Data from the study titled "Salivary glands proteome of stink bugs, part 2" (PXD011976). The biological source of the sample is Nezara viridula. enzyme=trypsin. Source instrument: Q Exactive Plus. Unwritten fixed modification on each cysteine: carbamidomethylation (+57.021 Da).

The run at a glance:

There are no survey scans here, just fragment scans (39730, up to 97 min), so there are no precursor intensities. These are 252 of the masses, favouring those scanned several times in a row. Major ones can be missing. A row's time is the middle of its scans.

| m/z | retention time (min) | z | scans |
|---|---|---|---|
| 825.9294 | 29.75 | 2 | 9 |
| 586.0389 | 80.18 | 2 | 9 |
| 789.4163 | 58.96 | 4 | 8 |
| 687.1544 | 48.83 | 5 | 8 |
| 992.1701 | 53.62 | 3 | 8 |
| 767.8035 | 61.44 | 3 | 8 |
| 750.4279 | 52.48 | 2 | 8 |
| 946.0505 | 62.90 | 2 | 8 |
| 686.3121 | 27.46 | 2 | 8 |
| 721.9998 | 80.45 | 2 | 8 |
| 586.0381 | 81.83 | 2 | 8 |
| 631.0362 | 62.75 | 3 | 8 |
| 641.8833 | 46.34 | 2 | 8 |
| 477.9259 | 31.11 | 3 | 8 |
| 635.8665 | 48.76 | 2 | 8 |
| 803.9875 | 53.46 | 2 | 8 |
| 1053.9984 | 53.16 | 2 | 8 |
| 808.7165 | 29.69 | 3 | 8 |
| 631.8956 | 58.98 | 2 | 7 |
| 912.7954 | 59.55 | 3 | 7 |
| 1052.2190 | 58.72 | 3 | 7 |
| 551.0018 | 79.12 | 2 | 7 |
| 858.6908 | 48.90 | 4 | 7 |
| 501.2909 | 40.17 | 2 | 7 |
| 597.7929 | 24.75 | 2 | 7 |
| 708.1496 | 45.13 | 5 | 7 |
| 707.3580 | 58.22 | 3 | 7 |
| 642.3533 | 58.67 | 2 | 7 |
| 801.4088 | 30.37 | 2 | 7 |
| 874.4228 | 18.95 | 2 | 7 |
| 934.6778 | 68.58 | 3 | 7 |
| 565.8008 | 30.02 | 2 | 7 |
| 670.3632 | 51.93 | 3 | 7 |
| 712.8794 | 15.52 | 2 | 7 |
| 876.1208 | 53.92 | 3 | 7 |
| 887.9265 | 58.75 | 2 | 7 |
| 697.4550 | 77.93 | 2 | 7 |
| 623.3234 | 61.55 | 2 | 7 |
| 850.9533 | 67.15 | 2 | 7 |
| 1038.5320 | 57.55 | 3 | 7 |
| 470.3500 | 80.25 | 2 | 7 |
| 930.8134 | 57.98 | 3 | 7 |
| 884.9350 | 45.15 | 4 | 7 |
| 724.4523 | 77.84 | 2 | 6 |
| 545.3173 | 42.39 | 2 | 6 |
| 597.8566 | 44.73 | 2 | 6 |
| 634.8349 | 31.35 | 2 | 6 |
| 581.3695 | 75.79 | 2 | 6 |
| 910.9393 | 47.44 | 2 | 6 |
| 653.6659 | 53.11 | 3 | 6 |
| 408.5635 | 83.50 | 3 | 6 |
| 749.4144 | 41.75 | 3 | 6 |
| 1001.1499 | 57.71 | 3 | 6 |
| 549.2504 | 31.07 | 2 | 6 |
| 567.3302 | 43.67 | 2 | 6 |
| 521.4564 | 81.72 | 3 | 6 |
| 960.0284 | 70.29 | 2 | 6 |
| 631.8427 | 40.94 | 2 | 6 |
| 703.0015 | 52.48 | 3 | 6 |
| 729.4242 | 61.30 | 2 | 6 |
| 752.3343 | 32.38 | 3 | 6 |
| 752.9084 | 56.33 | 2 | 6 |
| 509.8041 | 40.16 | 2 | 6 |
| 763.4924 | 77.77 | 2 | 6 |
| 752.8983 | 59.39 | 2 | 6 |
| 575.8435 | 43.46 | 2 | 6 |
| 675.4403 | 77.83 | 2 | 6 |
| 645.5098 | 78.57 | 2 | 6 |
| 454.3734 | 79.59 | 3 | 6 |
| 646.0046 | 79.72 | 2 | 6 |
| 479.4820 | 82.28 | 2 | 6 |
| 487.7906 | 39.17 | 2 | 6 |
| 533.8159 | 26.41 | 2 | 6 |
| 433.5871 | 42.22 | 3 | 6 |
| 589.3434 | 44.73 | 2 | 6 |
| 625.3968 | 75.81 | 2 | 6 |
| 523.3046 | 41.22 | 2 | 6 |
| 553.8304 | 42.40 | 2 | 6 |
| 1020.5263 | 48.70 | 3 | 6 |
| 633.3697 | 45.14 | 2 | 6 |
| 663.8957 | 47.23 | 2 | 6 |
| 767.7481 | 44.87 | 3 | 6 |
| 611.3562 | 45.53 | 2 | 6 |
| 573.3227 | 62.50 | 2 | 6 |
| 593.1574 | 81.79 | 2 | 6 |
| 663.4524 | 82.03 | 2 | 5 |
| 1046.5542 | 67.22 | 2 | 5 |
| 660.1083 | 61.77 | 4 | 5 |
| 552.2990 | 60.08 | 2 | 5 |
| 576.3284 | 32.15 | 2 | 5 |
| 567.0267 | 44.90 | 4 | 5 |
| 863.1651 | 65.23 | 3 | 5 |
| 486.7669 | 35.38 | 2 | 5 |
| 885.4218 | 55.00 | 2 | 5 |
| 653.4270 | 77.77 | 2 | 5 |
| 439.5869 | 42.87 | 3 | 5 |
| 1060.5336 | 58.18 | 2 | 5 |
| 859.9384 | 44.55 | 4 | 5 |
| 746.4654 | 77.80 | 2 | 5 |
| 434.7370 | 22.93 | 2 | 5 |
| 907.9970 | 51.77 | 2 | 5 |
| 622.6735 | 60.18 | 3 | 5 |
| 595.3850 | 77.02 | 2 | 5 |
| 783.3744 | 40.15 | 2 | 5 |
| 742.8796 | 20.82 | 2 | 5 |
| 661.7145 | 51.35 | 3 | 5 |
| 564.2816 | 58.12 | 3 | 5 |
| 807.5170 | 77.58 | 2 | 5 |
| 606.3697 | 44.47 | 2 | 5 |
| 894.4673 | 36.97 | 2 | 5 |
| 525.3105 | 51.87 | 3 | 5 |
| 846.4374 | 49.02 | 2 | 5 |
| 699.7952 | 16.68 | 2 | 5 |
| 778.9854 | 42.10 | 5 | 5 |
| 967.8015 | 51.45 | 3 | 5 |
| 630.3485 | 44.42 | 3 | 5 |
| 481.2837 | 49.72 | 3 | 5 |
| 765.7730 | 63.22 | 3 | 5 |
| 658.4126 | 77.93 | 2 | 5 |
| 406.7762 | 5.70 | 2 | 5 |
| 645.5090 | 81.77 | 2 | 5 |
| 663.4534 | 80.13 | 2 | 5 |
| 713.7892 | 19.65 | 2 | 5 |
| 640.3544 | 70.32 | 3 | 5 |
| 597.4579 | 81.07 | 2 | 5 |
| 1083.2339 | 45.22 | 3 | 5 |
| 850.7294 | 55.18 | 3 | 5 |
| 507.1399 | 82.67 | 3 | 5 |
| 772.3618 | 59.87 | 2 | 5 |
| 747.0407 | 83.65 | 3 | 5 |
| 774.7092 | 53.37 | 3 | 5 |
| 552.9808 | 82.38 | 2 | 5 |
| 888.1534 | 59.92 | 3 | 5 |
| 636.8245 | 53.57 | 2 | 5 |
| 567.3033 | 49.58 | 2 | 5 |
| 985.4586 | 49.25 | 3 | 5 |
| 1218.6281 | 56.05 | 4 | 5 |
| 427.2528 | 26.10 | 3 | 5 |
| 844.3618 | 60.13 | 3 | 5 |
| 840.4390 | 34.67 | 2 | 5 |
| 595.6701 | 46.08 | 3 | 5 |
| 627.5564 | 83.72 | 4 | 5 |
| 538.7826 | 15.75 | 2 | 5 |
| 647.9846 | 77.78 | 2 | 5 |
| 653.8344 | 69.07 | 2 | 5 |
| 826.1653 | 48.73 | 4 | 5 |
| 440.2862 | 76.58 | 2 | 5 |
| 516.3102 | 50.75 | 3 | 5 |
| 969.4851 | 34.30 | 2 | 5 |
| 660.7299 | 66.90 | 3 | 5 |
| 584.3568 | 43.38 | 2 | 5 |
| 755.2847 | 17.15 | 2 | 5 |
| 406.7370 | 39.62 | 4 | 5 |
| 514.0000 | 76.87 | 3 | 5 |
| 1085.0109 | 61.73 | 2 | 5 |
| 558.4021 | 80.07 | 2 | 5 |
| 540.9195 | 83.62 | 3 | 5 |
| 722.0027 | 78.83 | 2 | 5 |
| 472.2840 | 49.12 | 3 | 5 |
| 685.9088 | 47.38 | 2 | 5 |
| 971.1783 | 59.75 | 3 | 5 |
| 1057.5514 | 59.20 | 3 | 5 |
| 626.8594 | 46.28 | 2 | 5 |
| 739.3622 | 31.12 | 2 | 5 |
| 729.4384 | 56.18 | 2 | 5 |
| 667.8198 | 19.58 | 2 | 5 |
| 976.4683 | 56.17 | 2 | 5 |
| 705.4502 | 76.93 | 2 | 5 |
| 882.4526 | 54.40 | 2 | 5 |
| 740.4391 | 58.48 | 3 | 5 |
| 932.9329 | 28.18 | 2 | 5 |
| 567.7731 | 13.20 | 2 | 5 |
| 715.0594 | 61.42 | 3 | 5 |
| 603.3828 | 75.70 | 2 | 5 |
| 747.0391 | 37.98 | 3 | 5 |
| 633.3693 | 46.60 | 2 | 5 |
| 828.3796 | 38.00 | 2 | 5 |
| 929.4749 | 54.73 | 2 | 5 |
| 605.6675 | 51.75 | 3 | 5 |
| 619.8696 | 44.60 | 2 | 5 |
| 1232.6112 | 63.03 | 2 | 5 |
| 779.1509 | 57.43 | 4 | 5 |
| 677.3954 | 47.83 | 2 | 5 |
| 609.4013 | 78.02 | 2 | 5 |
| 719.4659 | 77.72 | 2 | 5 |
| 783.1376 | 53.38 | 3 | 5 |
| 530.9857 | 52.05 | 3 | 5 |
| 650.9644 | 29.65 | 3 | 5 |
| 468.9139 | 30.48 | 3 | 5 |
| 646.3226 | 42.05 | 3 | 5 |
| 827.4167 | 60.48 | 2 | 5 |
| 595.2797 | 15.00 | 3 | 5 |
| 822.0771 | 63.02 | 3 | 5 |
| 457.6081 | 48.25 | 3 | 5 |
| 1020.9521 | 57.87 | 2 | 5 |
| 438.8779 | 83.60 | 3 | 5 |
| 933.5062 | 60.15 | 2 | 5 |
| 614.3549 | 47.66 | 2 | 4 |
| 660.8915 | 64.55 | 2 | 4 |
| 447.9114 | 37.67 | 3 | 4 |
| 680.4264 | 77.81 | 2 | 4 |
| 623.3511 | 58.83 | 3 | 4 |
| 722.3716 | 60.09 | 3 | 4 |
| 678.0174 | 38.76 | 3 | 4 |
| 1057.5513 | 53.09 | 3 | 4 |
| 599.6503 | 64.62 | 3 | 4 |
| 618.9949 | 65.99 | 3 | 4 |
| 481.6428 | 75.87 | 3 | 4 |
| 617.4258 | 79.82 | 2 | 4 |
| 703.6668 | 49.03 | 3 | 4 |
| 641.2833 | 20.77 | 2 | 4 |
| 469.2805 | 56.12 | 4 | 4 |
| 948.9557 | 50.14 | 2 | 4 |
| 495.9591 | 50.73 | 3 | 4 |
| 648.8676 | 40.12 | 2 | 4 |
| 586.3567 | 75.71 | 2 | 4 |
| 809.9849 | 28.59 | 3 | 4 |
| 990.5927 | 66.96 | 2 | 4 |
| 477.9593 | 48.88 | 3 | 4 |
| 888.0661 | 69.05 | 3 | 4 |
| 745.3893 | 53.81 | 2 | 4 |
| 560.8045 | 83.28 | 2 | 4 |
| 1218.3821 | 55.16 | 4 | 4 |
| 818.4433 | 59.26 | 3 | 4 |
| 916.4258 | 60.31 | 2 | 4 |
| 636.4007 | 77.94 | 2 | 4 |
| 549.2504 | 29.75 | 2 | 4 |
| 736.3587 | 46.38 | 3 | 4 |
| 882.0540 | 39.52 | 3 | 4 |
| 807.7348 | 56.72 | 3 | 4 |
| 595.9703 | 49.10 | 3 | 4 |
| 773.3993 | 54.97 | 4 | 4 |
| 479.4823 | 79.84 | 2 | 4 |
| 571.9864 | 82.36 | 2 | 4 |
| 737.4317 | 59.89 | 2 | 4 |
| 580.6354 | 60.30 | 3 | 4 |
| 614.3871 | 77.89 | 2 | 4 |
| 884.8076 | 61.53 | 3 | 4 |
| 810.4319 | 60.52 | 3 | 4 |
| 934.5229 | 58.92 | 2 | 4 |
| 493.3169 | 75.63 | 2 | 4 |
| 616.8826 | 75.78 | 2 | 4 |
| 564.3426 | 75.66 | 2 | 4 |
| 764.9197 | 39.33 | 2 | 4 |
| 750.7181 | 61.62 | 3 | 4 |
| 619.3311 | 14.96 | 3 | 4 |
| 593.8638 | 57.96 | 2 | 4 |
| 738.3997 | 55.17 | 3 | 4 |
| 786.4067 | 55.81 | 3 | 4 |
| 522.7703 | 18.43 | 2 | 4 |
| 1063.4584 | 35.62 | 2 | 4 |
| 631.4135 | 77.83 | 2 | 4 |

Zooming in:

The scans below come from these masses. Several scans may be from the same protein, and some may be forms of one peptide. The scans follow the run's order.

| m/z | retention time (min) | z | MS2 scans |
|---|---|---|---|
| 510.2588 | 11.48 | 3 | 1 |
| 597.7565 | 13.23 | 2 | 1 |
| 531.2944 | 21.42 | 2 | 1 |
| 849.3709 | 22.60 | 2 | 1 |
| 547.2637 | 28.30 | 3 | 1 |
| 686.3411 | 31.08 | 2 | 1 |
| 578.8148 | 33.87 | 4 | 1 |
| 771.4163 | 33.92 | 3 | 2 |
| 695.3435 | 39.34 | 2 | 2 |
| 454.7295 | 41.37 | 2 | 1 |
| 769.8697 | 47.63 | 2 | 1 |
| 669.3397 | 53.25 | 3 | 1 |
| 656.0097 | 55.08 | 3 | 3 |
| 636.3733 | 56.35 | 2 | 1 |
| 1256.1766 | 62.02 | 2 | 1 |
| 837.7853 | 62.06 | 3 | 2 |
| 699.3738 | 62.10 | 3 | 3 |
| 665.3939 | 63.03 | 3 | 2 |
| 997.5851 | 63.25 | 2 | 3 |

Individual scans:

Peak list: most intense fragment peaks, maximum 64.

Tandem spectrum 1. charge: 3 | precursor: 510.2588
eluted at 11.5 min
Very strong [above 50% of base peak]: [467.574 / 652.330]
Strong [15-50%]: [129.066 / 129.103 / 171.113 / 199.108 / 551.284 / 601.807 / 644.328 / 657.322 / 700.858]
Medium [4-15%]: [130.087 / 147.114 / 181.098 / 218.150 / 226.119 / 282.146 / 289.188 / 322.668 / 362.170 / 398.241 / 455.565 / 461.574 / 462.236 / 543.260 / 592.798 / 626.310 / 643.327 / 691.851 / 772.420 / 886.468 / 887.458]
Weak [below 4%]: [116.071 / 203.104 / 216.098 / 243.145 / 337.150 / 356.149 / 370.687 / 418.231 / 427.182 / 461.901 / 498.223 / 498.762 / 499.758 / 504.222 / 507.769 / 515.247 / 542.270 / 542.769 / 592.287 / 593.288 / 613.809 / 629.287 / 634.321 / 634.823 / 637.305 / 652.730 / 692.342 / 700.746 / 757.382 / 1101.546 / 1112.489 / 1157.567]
Suggested sequence: GAPTTSQNKPEEAAK
Assignment confidence: very strong
Alternative assignments: none
Interpreted peaks:
* 129.066 = b2
* 129.103 = y1-H2O
* 130.087 = y1-NH3
* 147.114 = y1
* 171.113 = internal PT-CO
* 181.098 = internal PT-H2O
* 199.108 = internal PT
* 203.104 = internal TT
* 216.098 = internal SQ
* 218.150 = y2
* 226.119 = b3
* 243.145 = internal NK
* 289.188 = y3
* 322.668 = y6++
* 356.149 = internal PEE
* 418.231 = y4
* 427.182 = internal PEEA
* 467.574 = y13+++
* 498.223 = internal PEEAA
* 498.762 = y9-H2O++
* 507.769 = y9++
* 515.247 = b6
* 542.769 = y10-NH3++
* 551.284 = y10++
* 592.798 = y11-H2O++
* 593.288 = y11-NH3++
* 601.807 = y11++
* 629.287 = internal PTTSQN
* 643.327 = y12-H2O++
* 644.328 = y6
* 652.330 = y12++
* 691.851 = y13-H2O++
* 692.342 = y13-NH3++
* 700.858 = y13++
* 772.420 = y7
* 886.468 = y8

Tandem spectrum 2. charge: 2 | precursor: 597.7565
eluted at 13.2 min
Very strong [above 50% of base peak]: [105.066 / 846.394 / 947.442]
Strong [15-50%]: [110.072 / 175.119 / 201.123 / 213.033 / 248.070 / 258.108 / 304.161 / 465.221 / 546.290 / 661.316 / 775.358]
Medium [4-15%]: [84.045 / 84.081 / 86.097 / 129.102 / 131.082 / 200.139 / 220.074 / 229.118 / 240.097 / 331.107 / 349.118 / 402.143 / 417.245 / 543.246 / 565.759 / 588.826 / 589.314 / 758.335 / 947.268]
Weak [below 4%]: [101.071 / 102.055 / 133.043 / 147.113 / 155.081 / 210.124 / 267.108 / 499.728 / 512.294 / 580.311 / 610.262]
Suggested sequence: SCTANDEIER
Assignment confidence: very strong
Alternative assignments: none
Interpreted peaks:
* 84.045 = imm. E-H2O
* 86.097 = imm. L/I
* 102.055 = imm. E
* 133.043 = imm. C(cam)
* 175.119 = y1
* 220.074 = a2
* 248.070 = b2
* 304.161 = y2
* 331.107 = b3-H2O
* 349.118 = b3
* 402.143 = b4-H2O
* 417.245 = y3
* 465.221 = y8-H2O++
* 546.290 = y4
* 661.316 = y5
* 758.335 = y6-NH3
* 775.358 = y6
* 846.394 = y7
* 947.442 = y8

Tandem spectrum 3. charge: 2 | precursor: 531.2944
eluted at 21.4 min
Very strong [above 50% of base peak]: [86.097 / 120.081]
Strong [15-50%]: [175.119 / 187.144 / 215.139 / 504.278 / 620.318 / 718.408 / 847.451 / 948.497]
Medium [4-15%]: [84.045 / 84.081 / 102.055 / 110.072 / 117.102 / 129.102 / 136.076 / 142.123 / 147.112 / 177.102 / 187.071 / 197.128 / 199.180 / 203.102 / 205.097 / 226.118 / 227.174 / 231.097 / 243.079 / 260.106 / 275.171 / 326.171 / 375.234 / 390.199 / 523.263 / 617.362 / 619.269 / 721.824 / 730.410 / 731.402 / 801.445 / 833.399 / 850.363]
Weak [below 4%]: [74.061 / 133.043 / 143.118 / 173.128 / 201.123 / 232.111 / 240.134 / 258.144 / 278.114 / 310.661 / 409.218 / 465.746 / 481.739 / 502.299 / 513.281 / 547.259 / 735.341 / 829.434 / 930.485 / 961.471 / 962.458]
Suggested sequence: ITETLETVR
Assignment confidence: very strong
Alternative assignments: none
Interpreted peaks:
* 74.061 = imm. T
* 84.045 = imm. E-H2O
* 86.097 = imm. L/I
* 102.055 = imm. E
* 173.128 = internal TV-CO
* 175.119 = y1
* 187.144 = a2
* 197.128 = b2-H2O
* 201.123 = internal TV
* 203.102 = internal TE-CO
* 215.139 = b2
* 231.097 = internal TE
* 326.171 = b3-H2O
* 375.234 = y3
* 465.746 = y8-H2O++
* 504.278 = y4
* 617.362 = y5
* 718.408 = y6
* 829.434 = y7-H2O
* 847.451 = y7
* 930.485 = y8-H2O
* 948.497 = y8
Probably co-isolated: FGEYNKDDPNSFR, 3+, precursor 530.24. Ions: b2 205.097, y3 409.218, y4 523.263, y5 620.318, y6 735.341, y7 850.363

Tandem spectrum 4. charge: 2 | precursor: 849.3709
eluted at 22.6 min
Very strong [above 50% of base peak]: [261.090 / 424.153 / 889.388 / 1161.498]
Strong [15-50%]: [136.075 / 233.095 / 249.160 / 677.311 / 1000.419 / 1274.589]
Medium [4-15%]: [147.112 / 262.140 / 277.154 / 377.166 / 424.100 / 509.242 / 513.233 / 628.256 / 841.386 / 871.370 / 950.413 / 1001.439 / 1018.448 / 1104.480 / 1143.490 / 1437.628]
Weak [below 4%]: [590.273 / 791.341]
Suggested sequence: MEYIGSQPDSNVDDK
Assignment confidence: very strong
Alternative assignments: none
Interpreted peaks:
* 136.075 = imm. Y
* 147.112 = y1
* 233.095 = a2
* 249.160 = internal YI-CO
* 261.090 = b2
* 262.140 = y2
* 277.154 = internal YI
* 377.166 = y3
* 424.153 = b3
* 513.233 = internal PDSNV
* 590.273 = y5
* 628.256 = internal PDSNVD
* 677.311 = y6
* 791.341 = b7-H2O
* 871.370 = y8-H2O
* 889.388 = y8
* 1000.419 = y9-NH3
* 1104.480 = y10
* 1143.490 = y11-H2O
* 1161.498 = y11
* 1274.589 = y12

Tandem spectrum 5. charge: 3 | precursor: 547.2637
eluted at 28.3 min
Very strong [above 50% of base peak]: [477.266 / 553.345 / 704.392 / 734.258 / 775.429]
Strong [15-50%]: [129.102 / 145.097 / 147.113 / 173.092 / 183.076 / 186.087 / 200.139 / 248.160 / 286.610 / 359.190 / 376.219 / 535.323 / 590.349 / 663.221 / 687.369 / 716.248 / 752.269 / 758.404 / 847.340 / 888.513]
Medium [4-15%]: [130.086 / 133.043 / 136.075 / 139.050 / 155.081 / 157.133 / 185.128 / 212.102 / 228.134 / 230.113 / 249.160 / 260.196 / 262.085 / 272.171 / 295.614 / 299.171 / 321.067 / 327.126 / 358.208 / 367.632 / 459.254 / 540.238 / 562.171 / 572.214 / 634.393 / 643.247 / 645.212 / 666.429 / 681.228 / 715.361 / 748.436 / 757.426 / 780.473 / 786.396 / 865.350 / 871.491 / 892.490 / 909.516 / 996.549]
Suggested sequence: not identified

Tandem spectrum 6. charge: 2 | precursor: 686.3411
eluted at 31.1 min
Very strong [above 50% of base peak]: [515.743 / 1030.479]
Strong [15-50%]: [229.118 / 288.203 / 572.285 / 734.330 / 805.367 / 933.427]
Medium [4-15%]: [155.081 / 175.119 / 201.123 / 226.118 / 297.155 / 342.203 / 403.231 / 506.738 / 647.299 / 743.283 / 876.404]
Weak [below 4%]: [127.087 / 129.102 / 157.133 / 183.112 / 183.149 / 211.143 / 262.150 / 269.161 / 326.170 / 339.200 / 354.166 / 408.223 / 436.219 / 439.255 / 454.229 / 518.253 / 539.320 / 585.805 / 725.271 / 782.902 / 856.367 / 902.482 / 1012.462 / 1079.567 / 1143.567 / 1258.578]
Suggested sequence: IDLPGAASEDDLR
Assignment confidence: very strong
Alternative assignments: none
Interpreted peaks:
* 127.087 = internal PG-CO
* 155.081 = internal PG
* 175.119 = y1
* 183.149 = internal LP-CO
* 201.123 = a2
* 211.143 = internal LP
* 226.118 = internal PGA
* 229.118 = b2
* 288.203 = y2
* 297.155 = internal PGAA
* 326.170 = internal DLP
* 339.200 = internal LPGA
* 342.203 = b3
* 403.231 = y3
* 439.255 = b4
* 506.738 = y10-H2O++
* 515.743 = y10++
* 518.253 = y4
* 572.285 = y11++
* 647.299 = y5
* 734.330 = y6
* 805.367 = y7
* 876.404 = y8
* 933.427 = y9
* 1012.462 = y10-H2O
* 1030.479 = y10
* 1143.567 = y11

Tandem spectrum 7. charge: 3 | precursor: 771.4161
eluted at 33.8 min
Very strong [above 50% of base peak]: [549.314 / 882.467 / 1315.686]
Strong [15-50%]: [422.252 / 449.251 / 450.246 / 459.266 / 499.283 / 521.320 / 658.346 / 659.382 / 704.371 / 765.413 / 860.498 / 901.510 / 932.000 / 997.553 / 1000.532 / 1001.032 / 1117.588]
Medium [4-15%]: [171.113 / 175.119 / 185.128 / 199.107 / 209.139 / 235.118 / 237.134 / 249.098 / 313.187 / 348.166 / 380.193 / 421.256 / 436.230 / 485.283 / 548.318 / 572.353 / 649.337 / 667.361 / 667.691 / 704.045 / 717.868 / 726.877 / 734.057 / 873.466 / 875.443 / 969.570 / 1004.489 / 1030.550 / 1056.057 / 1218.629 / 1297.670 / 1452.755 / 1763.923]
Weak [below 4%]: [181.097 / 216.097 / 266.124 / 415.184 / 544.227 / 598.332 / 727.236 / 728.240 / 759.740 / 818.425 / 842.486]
Suggested sequence: LAQHVPTLHPTSEELSIGNIR
Assignment confidence: very strong
Alternative assignments: none
Interpreted peaks:
* 171.113 = internal IG
* 175.119 = y1
* 181.097 = internal PT-H2O
* 185.128 = b2
* 199.107 = internal PT
* 209.139 = internal HV-CO
* 235.118 = internal HP
* 237.134 = internal HV
* 266.124 = internal QH
* 313.187 = b3
* 415.184 = internal PTSE
* 422.252 = a4
* 436.230 = internal AQHV
* 449.251 = internal PTLH
* 450.246 = b4
* 459.266 = y4
* 499.283 = b9++
* 521.320 = a5
* 544.227 = internal PTSEE
* 549.314 = b5
* 572.353 = y5
* 598.332 = b11++
* 649.337 = y12-H2O++
* 658.346 = y12++
* 659.382 = y6
* 667.361 = y18+++
* 667.691 = y18+++ iso1
* 717.868 = y13-H2O++
* 726.877 = y13++
* 765.413 = p-H2O+++
* 818.425 = b15-H2O++
* 842.486 = b8-H2O
* 860.498 = b8
* 873.466 = y16-H2O++
* 882.467 = y16++
* 901.510 = y8
* 932.000 = y17++
* 997.553 = b9
* 1000.532 = y18++
* 1001.032 = y18++ iso1
* 1030.550 = y9
* 1117.588 = y10
* 1218.629 = y11
* 1297.670 = y12-H2O
* 1315.686 = y12
* 1452.755 = y13
* 1763.923 = y16

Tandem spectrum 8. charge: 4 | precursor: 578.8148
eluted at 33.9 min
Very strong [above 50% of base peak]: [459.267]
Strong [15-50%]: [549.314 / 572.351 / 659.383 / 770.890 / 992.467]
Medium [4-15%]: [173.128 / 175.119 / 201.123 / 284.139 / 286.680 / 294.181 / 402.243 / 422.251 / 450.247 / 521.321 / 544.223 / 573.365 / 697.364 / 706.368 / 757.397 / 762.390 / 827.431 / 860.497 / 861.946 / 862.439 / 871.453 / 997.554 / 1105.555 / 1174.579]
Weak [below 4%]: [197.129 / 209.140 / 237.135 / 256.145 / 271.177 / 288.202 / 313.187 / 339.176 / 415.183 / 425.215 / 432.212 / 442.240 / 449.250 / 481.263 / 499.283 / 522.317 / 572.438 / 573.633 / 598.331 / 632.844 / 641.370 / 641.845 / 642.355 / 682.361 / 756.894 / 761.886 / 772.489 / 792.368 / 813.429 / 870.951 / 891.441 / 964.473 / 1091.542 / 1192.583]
The same neutral mass as scan 7, at another charge and at about the same time. The peaks in common include scan 7's b8, b9, b9++, b11++, y1, y4, y5 and y6.
Suggested sequence: LAQHVPTLHPTSEELSIGNIR
Assignment confidence: very strong
Alternative assignments: none
Interpreted peaks:
* 173.128 = internal LS-CO
* 175.119 = y1
* 197.129 = internal VP
* 201.123 = internal LS
* 209.140 = internal HV-CO
* 237.135 = internal HV
* 271.177 = y2-NH3
* 286.680 = y5++
* 288.202 = y2
* 313.187 = b3
* 402.243 = y3
* 415.183 = internal PTSE
* 422.251 = a4
* 442.240 = y4-NH3
* 449.250 = internal PTLH
* 450.247 = b4
* 459.267 = y4
* 499.283 = b9++
* 521.321 = a5
* 544.223 = internal PTSEE
* 549.314 = b5
* 572.351 = y5
* 598.331 = b11++
* 632.844 = b12-H2O++
* 641.370 = y6-H2O
* 641.845 = b12++
* 642.355 = y6-NH3
* 659.383 = y6
* 697.364 = b13-H2O++
* 706.368 = b13++
* 761.886 = b14-H2O++
* 762.390 = b14-H2O++ iso1
* 770.890 = b14++
* 827.431 = b15++
* 860.497 = b8
* 861.946 = b16-H2O++
* 862.439 = b16-NH3++
* 870.951 = b16++
* 871.453 = b16++ iso1
* 997.554 = b9

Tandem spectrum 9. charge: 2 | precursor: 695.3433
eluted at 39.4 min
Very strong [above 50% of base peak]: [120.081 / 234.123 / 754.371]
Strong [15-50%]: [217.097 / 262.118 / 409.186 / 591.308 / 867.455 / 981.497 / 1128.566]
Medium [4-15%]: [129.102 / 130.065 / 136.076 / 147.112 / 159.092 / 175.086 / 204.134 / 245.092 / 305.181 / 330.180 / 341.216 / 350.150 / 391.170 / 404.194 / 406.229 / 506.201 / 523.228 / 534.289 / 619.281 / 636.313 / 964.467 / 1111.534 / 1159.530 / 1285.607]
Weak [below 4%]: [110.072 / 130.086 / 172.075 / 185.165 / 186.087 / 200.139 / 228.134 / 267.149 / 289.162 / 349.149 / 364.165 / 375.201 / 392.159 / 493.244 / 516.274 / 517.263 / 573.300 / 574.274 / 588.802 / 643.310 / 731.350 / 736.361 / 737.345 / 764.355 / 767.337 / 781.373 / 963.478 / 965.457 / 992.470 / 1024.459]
Suggested sequence: NFFNLYGQTTGK
Assignment confidence: very strong
Alternative assignments: none
Interpreted peaks:
* 120.081 = imm. F
* 129.102 = y1-H2O
* 130.086 = y1-NH3
* 136.076 = imm. Y
* 147.112 = y1
* 186.087 = internal GQ
* 200.139 = internal NL-CO
* 204.134 = y2
* 228.134 = internal NL
* 234.123 = a2
* 245.092 = b2-NH3
* 262.118 = b2
* 305.181 = y3
* 349.149 = internal YGQ
* 375.201 = internal FNL
* 392.159 = b3-NH3
* 406.229 = y4
* 409.186 = b3
* 506.201 = b4-NH3
* 516.274 = y5-H2O
* 517.263 = y5-NH3
* 523.228 = b4
* 534.289 = y5
* 573.300 = y6-H2O
* 591.308 = y6
* 619.281 = b5-NH3
* 636.313 = b5
* 736.361 = y7-H2O
* 737.345 = y7-NH3
* 754.371 = y7
* 867.455 = y8
* 963.478 = y9-H2O
* 964.467 = y9-NH3
* 981.497 = y9
* 1111.534 = y10-NH3
* 1128.566 = y10

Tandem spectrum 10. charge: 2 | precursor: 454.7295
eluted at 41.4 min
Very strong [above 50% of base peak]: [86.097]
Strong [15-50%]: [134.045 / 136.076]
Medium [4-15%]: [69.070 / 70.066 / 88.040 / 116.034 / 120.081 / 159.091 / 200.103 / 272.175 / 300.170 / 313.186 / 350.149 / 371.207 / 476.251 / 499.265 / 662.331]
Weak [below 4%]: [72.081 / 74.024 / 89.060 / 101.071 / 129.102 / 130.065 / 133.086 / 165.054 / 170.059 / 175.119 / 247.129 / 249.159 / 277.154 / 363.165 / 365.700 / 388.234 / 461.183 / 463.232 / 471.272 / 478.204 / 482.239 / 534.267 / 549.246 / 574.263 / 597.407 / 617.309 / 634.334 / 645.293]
Suggested sequence: WLAQYID
Assignment confidence: strong
Alternative assignments: none
Interpreted peaks:
* 86.097 = imm. L/I
* 88.040 = imm. D
* 101.071 = imm. Q
* 116.034 = y1-H2O
* 134.045 = y1
* 136.076 = imm. Y
* 159.091 = imm. W
* 200.103 = internal AQ
* 247.129 = y2
* 249.159 = internal YI-CO
* 272.175 = a2
* 277.154 = internal YI
* 300.170 = b2
* 313.186 = internal LAQ
* 363.165 = internal AQY
* 371.207 = b3
* 471.272 = a4
* 476.251 = internal LAQY
* 482.239 = b4-NH3
* 499.265 = b4
* 634.334 = a5
* 662.331 = b5

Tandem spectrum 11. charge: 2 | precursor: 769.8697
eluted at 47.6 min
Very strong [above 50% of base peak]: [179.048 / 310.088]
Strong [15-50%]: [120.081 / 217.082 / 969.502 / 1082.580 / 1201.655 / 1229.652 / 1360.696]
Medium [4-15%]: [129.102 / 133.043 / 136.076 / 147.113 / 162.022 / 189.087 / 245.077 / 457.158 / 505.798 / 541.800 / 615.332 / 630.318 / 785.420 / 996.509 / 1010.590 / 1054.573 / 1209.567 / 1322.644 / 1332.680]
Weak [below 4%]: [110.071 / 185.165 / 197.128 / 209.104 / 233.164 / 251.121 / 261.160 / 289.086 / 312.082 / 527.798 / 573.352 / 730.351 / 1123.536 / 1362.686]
Suggested sequence: SELSGRPLELFMC
Assignment confidence: very strong
Alternative assignments: none
Interpreted peaks:
* 120.081 = imm. F
* 133.043 = imm. C(cam)
* 179.048 = y1
* 189.087 = a2
* 217.082 = b2
* 233.164 = internal LF-CO
* 261.160 = internal LF
* 310.088 = y2
* 457.158 = y3
* 541.800 = b10++
* 615.332 = b11++
* 630.318 = b6
* 969.502 = b9
* 1082.580 = b10
* 1201.655 = a11
* 1209.567 = y10
* 1229.652 = b11
* 1322.644 = y11
* 1360.696 = b12

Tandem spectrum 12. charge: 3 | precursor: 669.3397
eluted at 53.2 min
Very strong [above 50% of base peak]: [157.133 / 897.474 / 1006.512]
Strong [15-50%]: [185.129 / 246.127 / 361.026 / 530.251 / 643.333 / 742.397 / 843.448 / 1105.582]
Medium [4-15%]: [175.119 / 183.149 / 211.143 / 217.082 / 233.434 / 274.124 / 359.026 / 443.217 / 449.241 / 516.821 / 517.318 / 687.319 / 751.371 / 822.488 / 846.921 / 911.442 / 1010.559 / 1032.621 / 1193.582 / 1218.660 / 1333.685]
Suggested sequence: AIESGNTDLVYTVLSHMR
Assignment confidence: very strong
Alternative assignments: none
Interpreted peaks:
* 157.133 = a2
* 175.119 = y1
* 185.129 = b2
* 217.082 = internal ES
* 443.217 = y3
* 530.251 = y4
* 643.333 = y5
* 742.397 = y6
* 843.448 = y7
* 846.921 = y15++
* 911.442 = y16++
* 1006.512 = y8
* 1105.582 = y9
* 1218.660 = y10
* 1333.685 = y11

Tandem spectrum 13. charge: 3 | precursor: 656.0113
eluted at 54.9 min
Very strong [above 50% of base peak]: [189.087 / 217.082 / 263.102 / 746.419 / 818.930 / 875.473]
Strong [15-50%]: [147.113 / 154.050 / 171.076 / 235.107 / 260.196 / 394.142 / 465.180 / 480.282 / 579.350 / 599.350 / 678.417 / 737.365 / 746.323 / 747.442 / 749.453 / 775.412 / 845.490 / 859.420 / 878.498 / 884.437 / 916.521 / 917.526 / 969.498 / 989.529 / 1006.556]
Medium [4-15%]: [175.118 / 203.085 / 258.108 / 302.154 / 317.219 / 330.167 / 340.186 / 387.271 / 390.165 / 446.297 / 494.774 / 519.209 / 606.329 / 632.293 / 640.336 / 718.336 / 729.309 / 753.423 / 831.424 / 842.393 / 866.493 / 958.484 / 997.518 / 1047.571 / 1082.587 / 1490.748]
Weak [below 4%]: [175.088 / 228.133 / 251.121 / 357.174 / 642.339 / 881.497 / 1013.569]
Against scan 11, the neutral mass is about 427.29 Da heavier. Recurring here: scan 11's b2, b9 and b10. Moved by the same mass: scan 11's y1 to 606.329 (y5 here), y2 to 737.365 (y6 here), y3 to 884.437 (y7 here).
Suggested sequence: SELSGRPLELFMCSVLK
Assignment confidence: very strong
Alternative assignments: none
Interpreted peaks:
* 147.113 = y1
* 189.087 = a2
* 217.082 = b2
* 260.196 = y2
* 330.167 = b3
* 340.186 = internal PLE
* 446.297 = y4
* 606.329 = y5
* 737.365 = y6
* 775.412 = y13++
* 818.930 = y14++
* 875.473 = y15++
* 884.437 = y7
* 969.498 = b9
* 997.518 = y8
* 1082.587 = b10
Probably co-isolated: DFMAVFPDIVR, 2+, precursor 655.33. Ions: y1 175.118, b2 263.102, y3 387.271, b3 394.142, b4 465.180, y5 599.350, y6 746.419, y7 845.490, y8 916.521, y9 1047.571

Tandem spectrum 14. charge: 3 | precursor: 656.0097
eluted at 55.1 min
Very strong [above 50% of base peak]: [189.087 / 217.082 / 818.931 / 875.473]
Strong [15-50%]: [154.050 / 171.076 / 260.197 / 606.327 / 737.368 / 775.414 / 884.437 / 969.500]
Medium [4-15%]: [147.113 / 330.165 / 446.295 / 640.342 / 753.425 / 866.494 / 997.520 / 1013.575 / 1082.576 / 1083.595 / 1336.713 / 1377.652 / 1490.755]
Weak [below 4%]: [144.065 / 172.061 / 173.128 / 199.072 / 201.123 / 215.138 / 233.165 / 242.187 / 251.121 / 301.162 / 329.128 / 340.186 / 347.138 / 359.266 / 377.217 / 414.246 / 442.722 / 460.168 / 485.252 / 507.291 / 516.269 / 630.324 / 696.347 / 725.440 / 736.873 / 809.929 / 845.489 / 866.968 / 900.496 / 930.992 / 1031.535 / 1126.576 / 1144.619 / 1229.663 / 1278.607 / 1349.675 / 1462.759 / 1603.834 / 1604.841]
Same precursor as scan 13 and at about the same time. The peaks in common include that scan's y4, y5, y6, y7, y8, y13++, y14++ and y15++.
Suggested sequence: SELSGRPLELFMCSVLK
Assignment confidence: very strong
Alternative assignments: none
Interpreted peaks:
* 147.113 = y1
* 173.128 = internal LS-CO
* 189.087 = a2
* 199.072 = b2-H2O
* 201.123 = internal LS
* 215.138 = y4-NH3++
* 217.082 = b2
* 242.187 = y2-H2O
* 260.197 = y2
* 301.162 = internal SGR
* 329.128 = internal CSV-H2O
* 330.165 = b3
* 340.186 = internal PLE
* 347.138 = internal CSV
* 359.266 = y3
* 414.246 = internal LSGR
* 442.722 = y7++
* 446.295 = y4
* 485.252 = b9++
* 606.327 = y5
* 630.324 = b6
* 737.368 = y6
* 775.414 = y13++
* 809.929 = y14-H2O++
* 818.931 = y14++
* 875.473 = y15++
* 884.437 = y7
* 930.992 = y16-H2O++
* 969.500 = b9
* 997.520 = y8
* 1082.576 = b10

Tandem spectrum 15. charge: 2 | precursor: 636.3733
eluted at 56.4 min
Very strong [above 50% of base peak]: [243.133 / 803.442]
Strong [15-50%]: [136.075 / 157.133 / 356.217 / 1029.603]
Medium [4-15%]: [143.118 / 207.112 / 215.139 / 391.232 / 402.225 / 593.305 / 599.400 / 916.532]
Suggested sequence: IELLPILSSMR
Assignment confidence: strong
Alternative assignments: none
Interpreted peaks:
* 215.139 = a2
* 243.133 = b2
* 356.217 = b3
* 402.225 = y7++
* 593.305 = y5
* 803.442 = y7
* 916.532 = y8
* 1029.603 = y9

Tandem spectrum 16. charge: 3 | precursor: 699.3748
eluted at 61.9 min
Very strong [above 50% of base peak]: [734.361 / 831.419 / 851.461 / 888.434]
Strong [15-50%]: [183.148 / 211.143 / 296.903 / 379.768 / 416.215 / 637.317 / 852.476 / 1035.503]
Suggested sequence: PLFPPGELPLFGPPPAYMR
Assignment confidence: strong
Alternative assignments: none
Interpreted peaks:
* 183.148 = a2
* 211.143 = b2
* 416.215 = y7++
* 734.361 = y6
* 831.419 = y7
* 851.461 = b8
* 888.434 = y8
* 1035.503 = y9

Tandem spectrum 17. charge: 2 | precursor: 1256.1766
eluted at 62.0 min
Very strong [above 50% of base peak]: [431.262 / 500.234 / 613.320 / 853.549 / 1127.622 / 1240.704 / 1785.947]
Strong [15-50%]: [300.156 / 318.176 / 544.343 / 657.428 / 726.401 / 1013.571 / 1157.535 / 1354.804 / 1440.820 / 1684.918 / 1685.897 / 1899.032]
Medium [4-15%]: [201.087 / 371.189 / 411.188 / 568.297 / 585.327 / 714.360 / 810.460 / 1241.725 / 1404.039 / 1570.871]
Suggested sequence: AELDALLTDESLINCPVLILGNK
Assignment confidence: very strong
Alternative assignments: none
Interpreted peaks:
* 201.087 = b2
* 300.156 = internal LDA
* 318.176 = y3
* 411.188 = b4-H2O
* 431.262 = y4
* 500.234 = b5
* 544.343 = y5
* 585.327 = a6
* 613.320 = b6
* 657.428 = y6
* 726.401 = b7
* 853.549 = y8
* 1013.571 = y9
* 1127.622 = y10
* 1240.704 = y11
* 1440.820 = y13
* 1785.947 = y16
* 1899.032 = y17

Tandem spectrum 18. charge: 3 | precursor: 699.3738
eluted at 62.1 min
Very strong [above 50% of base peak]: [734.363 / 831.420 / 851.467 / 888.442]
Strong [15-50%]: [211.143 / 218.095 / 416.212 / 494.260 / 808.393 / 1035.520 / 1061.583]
The same precursor as scan 16 and at about the same time. The peaks in common include that scan's b2, b8, y6, y7, y7++, y8 and y9.
Suggested sequence: PLFPPGELPLFGPPPAYMR
Assignment confidence: strong
Alternative assignments: none
Interpreted peaks:
* 211.143 = b2
* 416.212 = y7++
* 494.260 = internal PPGEL
* 734.363 = y6
* 831.420 = y7
* 851.467 = b8
* 888.442 = y8
* 1035.520 = y9
* 1061.583 = b10

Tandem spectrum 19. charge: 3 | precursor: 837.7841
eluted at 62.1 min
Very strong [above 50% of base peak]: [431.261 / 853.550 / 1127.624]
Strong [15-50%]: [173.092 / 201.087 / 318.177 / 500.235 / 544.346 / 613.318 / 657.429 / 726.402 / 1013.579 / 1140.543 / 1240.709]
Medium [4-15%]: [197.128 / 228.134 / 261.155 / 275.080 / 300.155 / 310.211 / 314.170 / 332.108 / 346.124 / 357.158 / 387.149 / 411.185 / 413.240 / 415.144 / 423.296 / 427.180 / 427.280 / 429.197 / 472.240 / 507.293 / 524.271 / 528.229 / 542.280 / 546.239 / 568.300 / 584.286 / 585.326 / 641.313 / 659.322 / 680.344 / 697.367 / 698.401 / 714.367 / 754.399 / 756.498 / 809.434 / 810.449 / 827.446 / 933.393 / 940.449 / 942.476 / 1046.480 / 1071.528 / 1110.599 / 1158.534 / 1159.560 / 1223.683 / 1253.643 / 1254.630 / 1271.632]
Same neutral mass as scan 17, in a different charge state and at about the same time. Recurring here: scan 17's y3, y4, y5, y6, y8, y9, y10 and y11.
Suggested sequence: AELDALLTDESLINCPVLILGNK
Assignment confidence: very strong
Alternative assignments: none
Interpreted peaks:
* 173.092 = a2
* 197.128 = internal PV
* 201.087 = b2
* 228.134 = internal IN
* 261.155 = y2
* 275.080 = internal NC
* 300.155 = internal LDA
* 310.211 = internal PVL
* 314.170 = b3
* 318.177 = y3
* 332.108 = internal DES
* 346.124 = internal TDE
* 357.158 = internal CPV
* 411.185 = b4-H2O
* 413.240 = internal LDAL
* 423.296 = internal PVLI
* 427.280 = y8++
* 429.197 = b4
* 431.261 = y4
* 472.240 = a5
* 500.235 = b5
* 507.293 = y9++
* 544.346 = y5
* 585.326 = a6
* 613.318 = b6
* 657.429 = y6
* 726.402 = b7
* 756.498 = y7
* 809.434 = b8-H2O
* 827.446 = b8
* 853.550 = y8
* 942.476 = b9
* 1013.579 = y9
* 1071.528 = b10
* 1110.599 = y10-NH3
* 1127.624 = y10
* 1140.543 = b11-H2O
* 1223.683 = y11-NH3
* 1240.709 = y11
* 1271.632 = b12

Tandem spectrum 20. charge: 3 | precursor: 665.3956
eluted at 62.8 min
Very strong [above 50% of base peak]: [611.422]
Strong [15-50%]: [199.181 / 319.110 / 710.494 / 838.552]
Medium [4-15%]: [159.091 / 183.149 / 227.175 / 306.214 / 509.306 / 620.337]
Suggested sequence: IIEYEPLANLQVPLLLR
Assignment confidence: strong
Alternative assignments: none
Interpreted peaks:
* 199.181 = a2
* 227.175 = b2
* 306.214 = y5++
* 509.306 = internal PLANL
* 611.422 = y5
* 710.494 = y6
* 838.552 = y7

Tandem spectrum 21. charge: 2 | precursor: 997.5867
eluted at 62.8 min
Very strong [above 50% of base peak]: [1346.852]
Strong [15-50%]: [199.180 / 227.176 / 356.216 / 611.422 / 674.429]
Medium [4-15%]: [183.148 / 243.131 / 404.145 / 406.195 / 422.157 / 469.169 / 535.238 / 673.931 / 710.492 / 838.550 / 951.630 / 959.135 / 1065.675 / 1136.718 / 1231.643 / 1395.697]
Same neutral mass as scan 20, at another charge and at about the same time. Recurring here: scan 20's b2, y5, y6 and y7.
Suggested sequence: IIEYEPLANLQVPLLLR
Assignment confidence: very strong
Alternative assignments: none
Interpreted peaks:
* 199.180 = a2
* 227.176 = b2
* 356.216 = b3
* 404.145 = internal EYE-H2O
* 406.195 = internal IEY
* 422.157 = internal EYE
* 535.238 = internal IEYE
* 611.422 = y5
* 673.931 = y12++
* 710.492 = y6
* 838.550 = y7
* 951.630 = y8
* 1065.675 = y9
* 1136.718 = y10
* 1346.852 = y12

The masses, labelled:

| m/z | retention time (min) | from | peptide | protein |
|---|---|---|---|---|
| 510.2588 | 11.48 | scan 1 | GAPTTSQNKPEEAAK | Uncharacterized protein (A0A9P0MNG8) |
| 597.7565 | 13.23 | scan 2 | SCTANDEIER | Rab-GAP TBC domain-containing protein (A0A9P0HGC1) |
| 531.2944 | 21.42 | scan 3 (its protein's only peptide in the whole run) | ITETLETVR | Translin-associated protein X (A0A9P0HKY7) (rests on one peptide) |
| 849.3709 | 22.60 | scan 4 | MEYIGSQPDSNVDDK | Uncharacterized protein (A0A9P0MNG8) |
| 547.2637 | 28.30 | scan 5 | unassigned | - |
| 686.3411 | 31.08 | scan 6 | IDLPGAASEDDLR | small monomeric GTPase (A0A9P0HSI1) |
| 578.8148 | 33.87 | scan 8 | LAQHVPTLHPTSEELSIGNIR | small monomeric GTPase (A0A9P0HSI1) |
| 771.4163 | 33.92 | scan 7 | LAQHVPTLHPTSEELSIGNIR | small monomeric GTPase (A0A9P0HSI1) |
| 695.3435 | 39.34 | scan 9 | NFFNLYGQTTGK | small monomeric GTPase (A0A9P0HSI1) |
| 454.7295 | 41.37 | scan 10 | WLAQYID | small monomeric GTPase (A0A9P0HSI1) |
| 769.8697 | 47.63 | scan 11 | SELSGRPLELFMC | small monomeric GTPase (A0A9P0HSI1) |
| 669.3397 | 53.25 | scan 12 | AIESGNTDLVYTVLSHMR | Vacuolar protein sorting-associated protein 16 homolog (A0A9P0MTD9) |
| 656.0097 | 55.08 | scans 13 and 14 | SELSGRPLELFMCSVLK | small monomeric GTPase (A0A9P0HSI1) |
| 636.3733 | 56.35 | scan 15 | IELLPILSSMR | Rab-GAP TBC domain-containing protein (A0A9P0HGC1) |
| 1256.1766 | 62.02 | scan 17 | AELDALLTDESLINCPVLILGNK | small monomeric GTPase (A0A9P0HSI1) |
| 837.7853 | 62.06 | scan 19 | AELDALLTDESLINCPVLILGNK | small monomeric GTPase (A0A9P0HSI1) |
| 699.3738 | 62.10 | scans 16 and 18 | PLFPPGELPLFGPPPAYMR | Uncharacterized protein (A0A9P0MNG8) |
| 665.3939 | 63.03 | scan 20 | IIEYEPLANLQVPLLLR | Vacuolar protein sorting-associated protein 16 homolog (A0A9P0MTD9) |
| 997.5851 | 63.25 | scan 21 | IIEYEPLANLQVPLLLR | Vacuolar protein sorting-associated protein 16 homolog (A0A9P0MTD9) |

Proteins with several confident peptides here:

- Scans 1, 4, 16 and 18: 3 peptides of Uncharacterized protein (NEZAVI_LOCUS6896, A0A9P0MNG8). These scans cover residues 21-39, 140-154 and 219-233 of its 244 residues.
- Scans 2 and 15: 2 peptides of Rab-GAP TBC domain-containing protein (NEZAVI_LOCUS10515, A0A9P0HGC1). These scans cover residues 512-521 and 1078-1088 of its 1103 residues.
- Scans 6, 7, 8, 9, 10, 11, 13, 14, 17 and 19: 7 peptides of small monomeric GTPase (NEZAVI_LOCUS15183, A0A9P0HSI1). These scans cover residues 45-65, 108-155, 161-177 and 187-193 of its 193 residues.
- Scans 12, 20 and 21: 2 peptides of Vacuolar protein sorting-associated protein 16 homolog (NEZAVI_LOCUS10829, A0A9P0MTD9). These scans cover residues 531-547 and 558-575 of its 826 residues.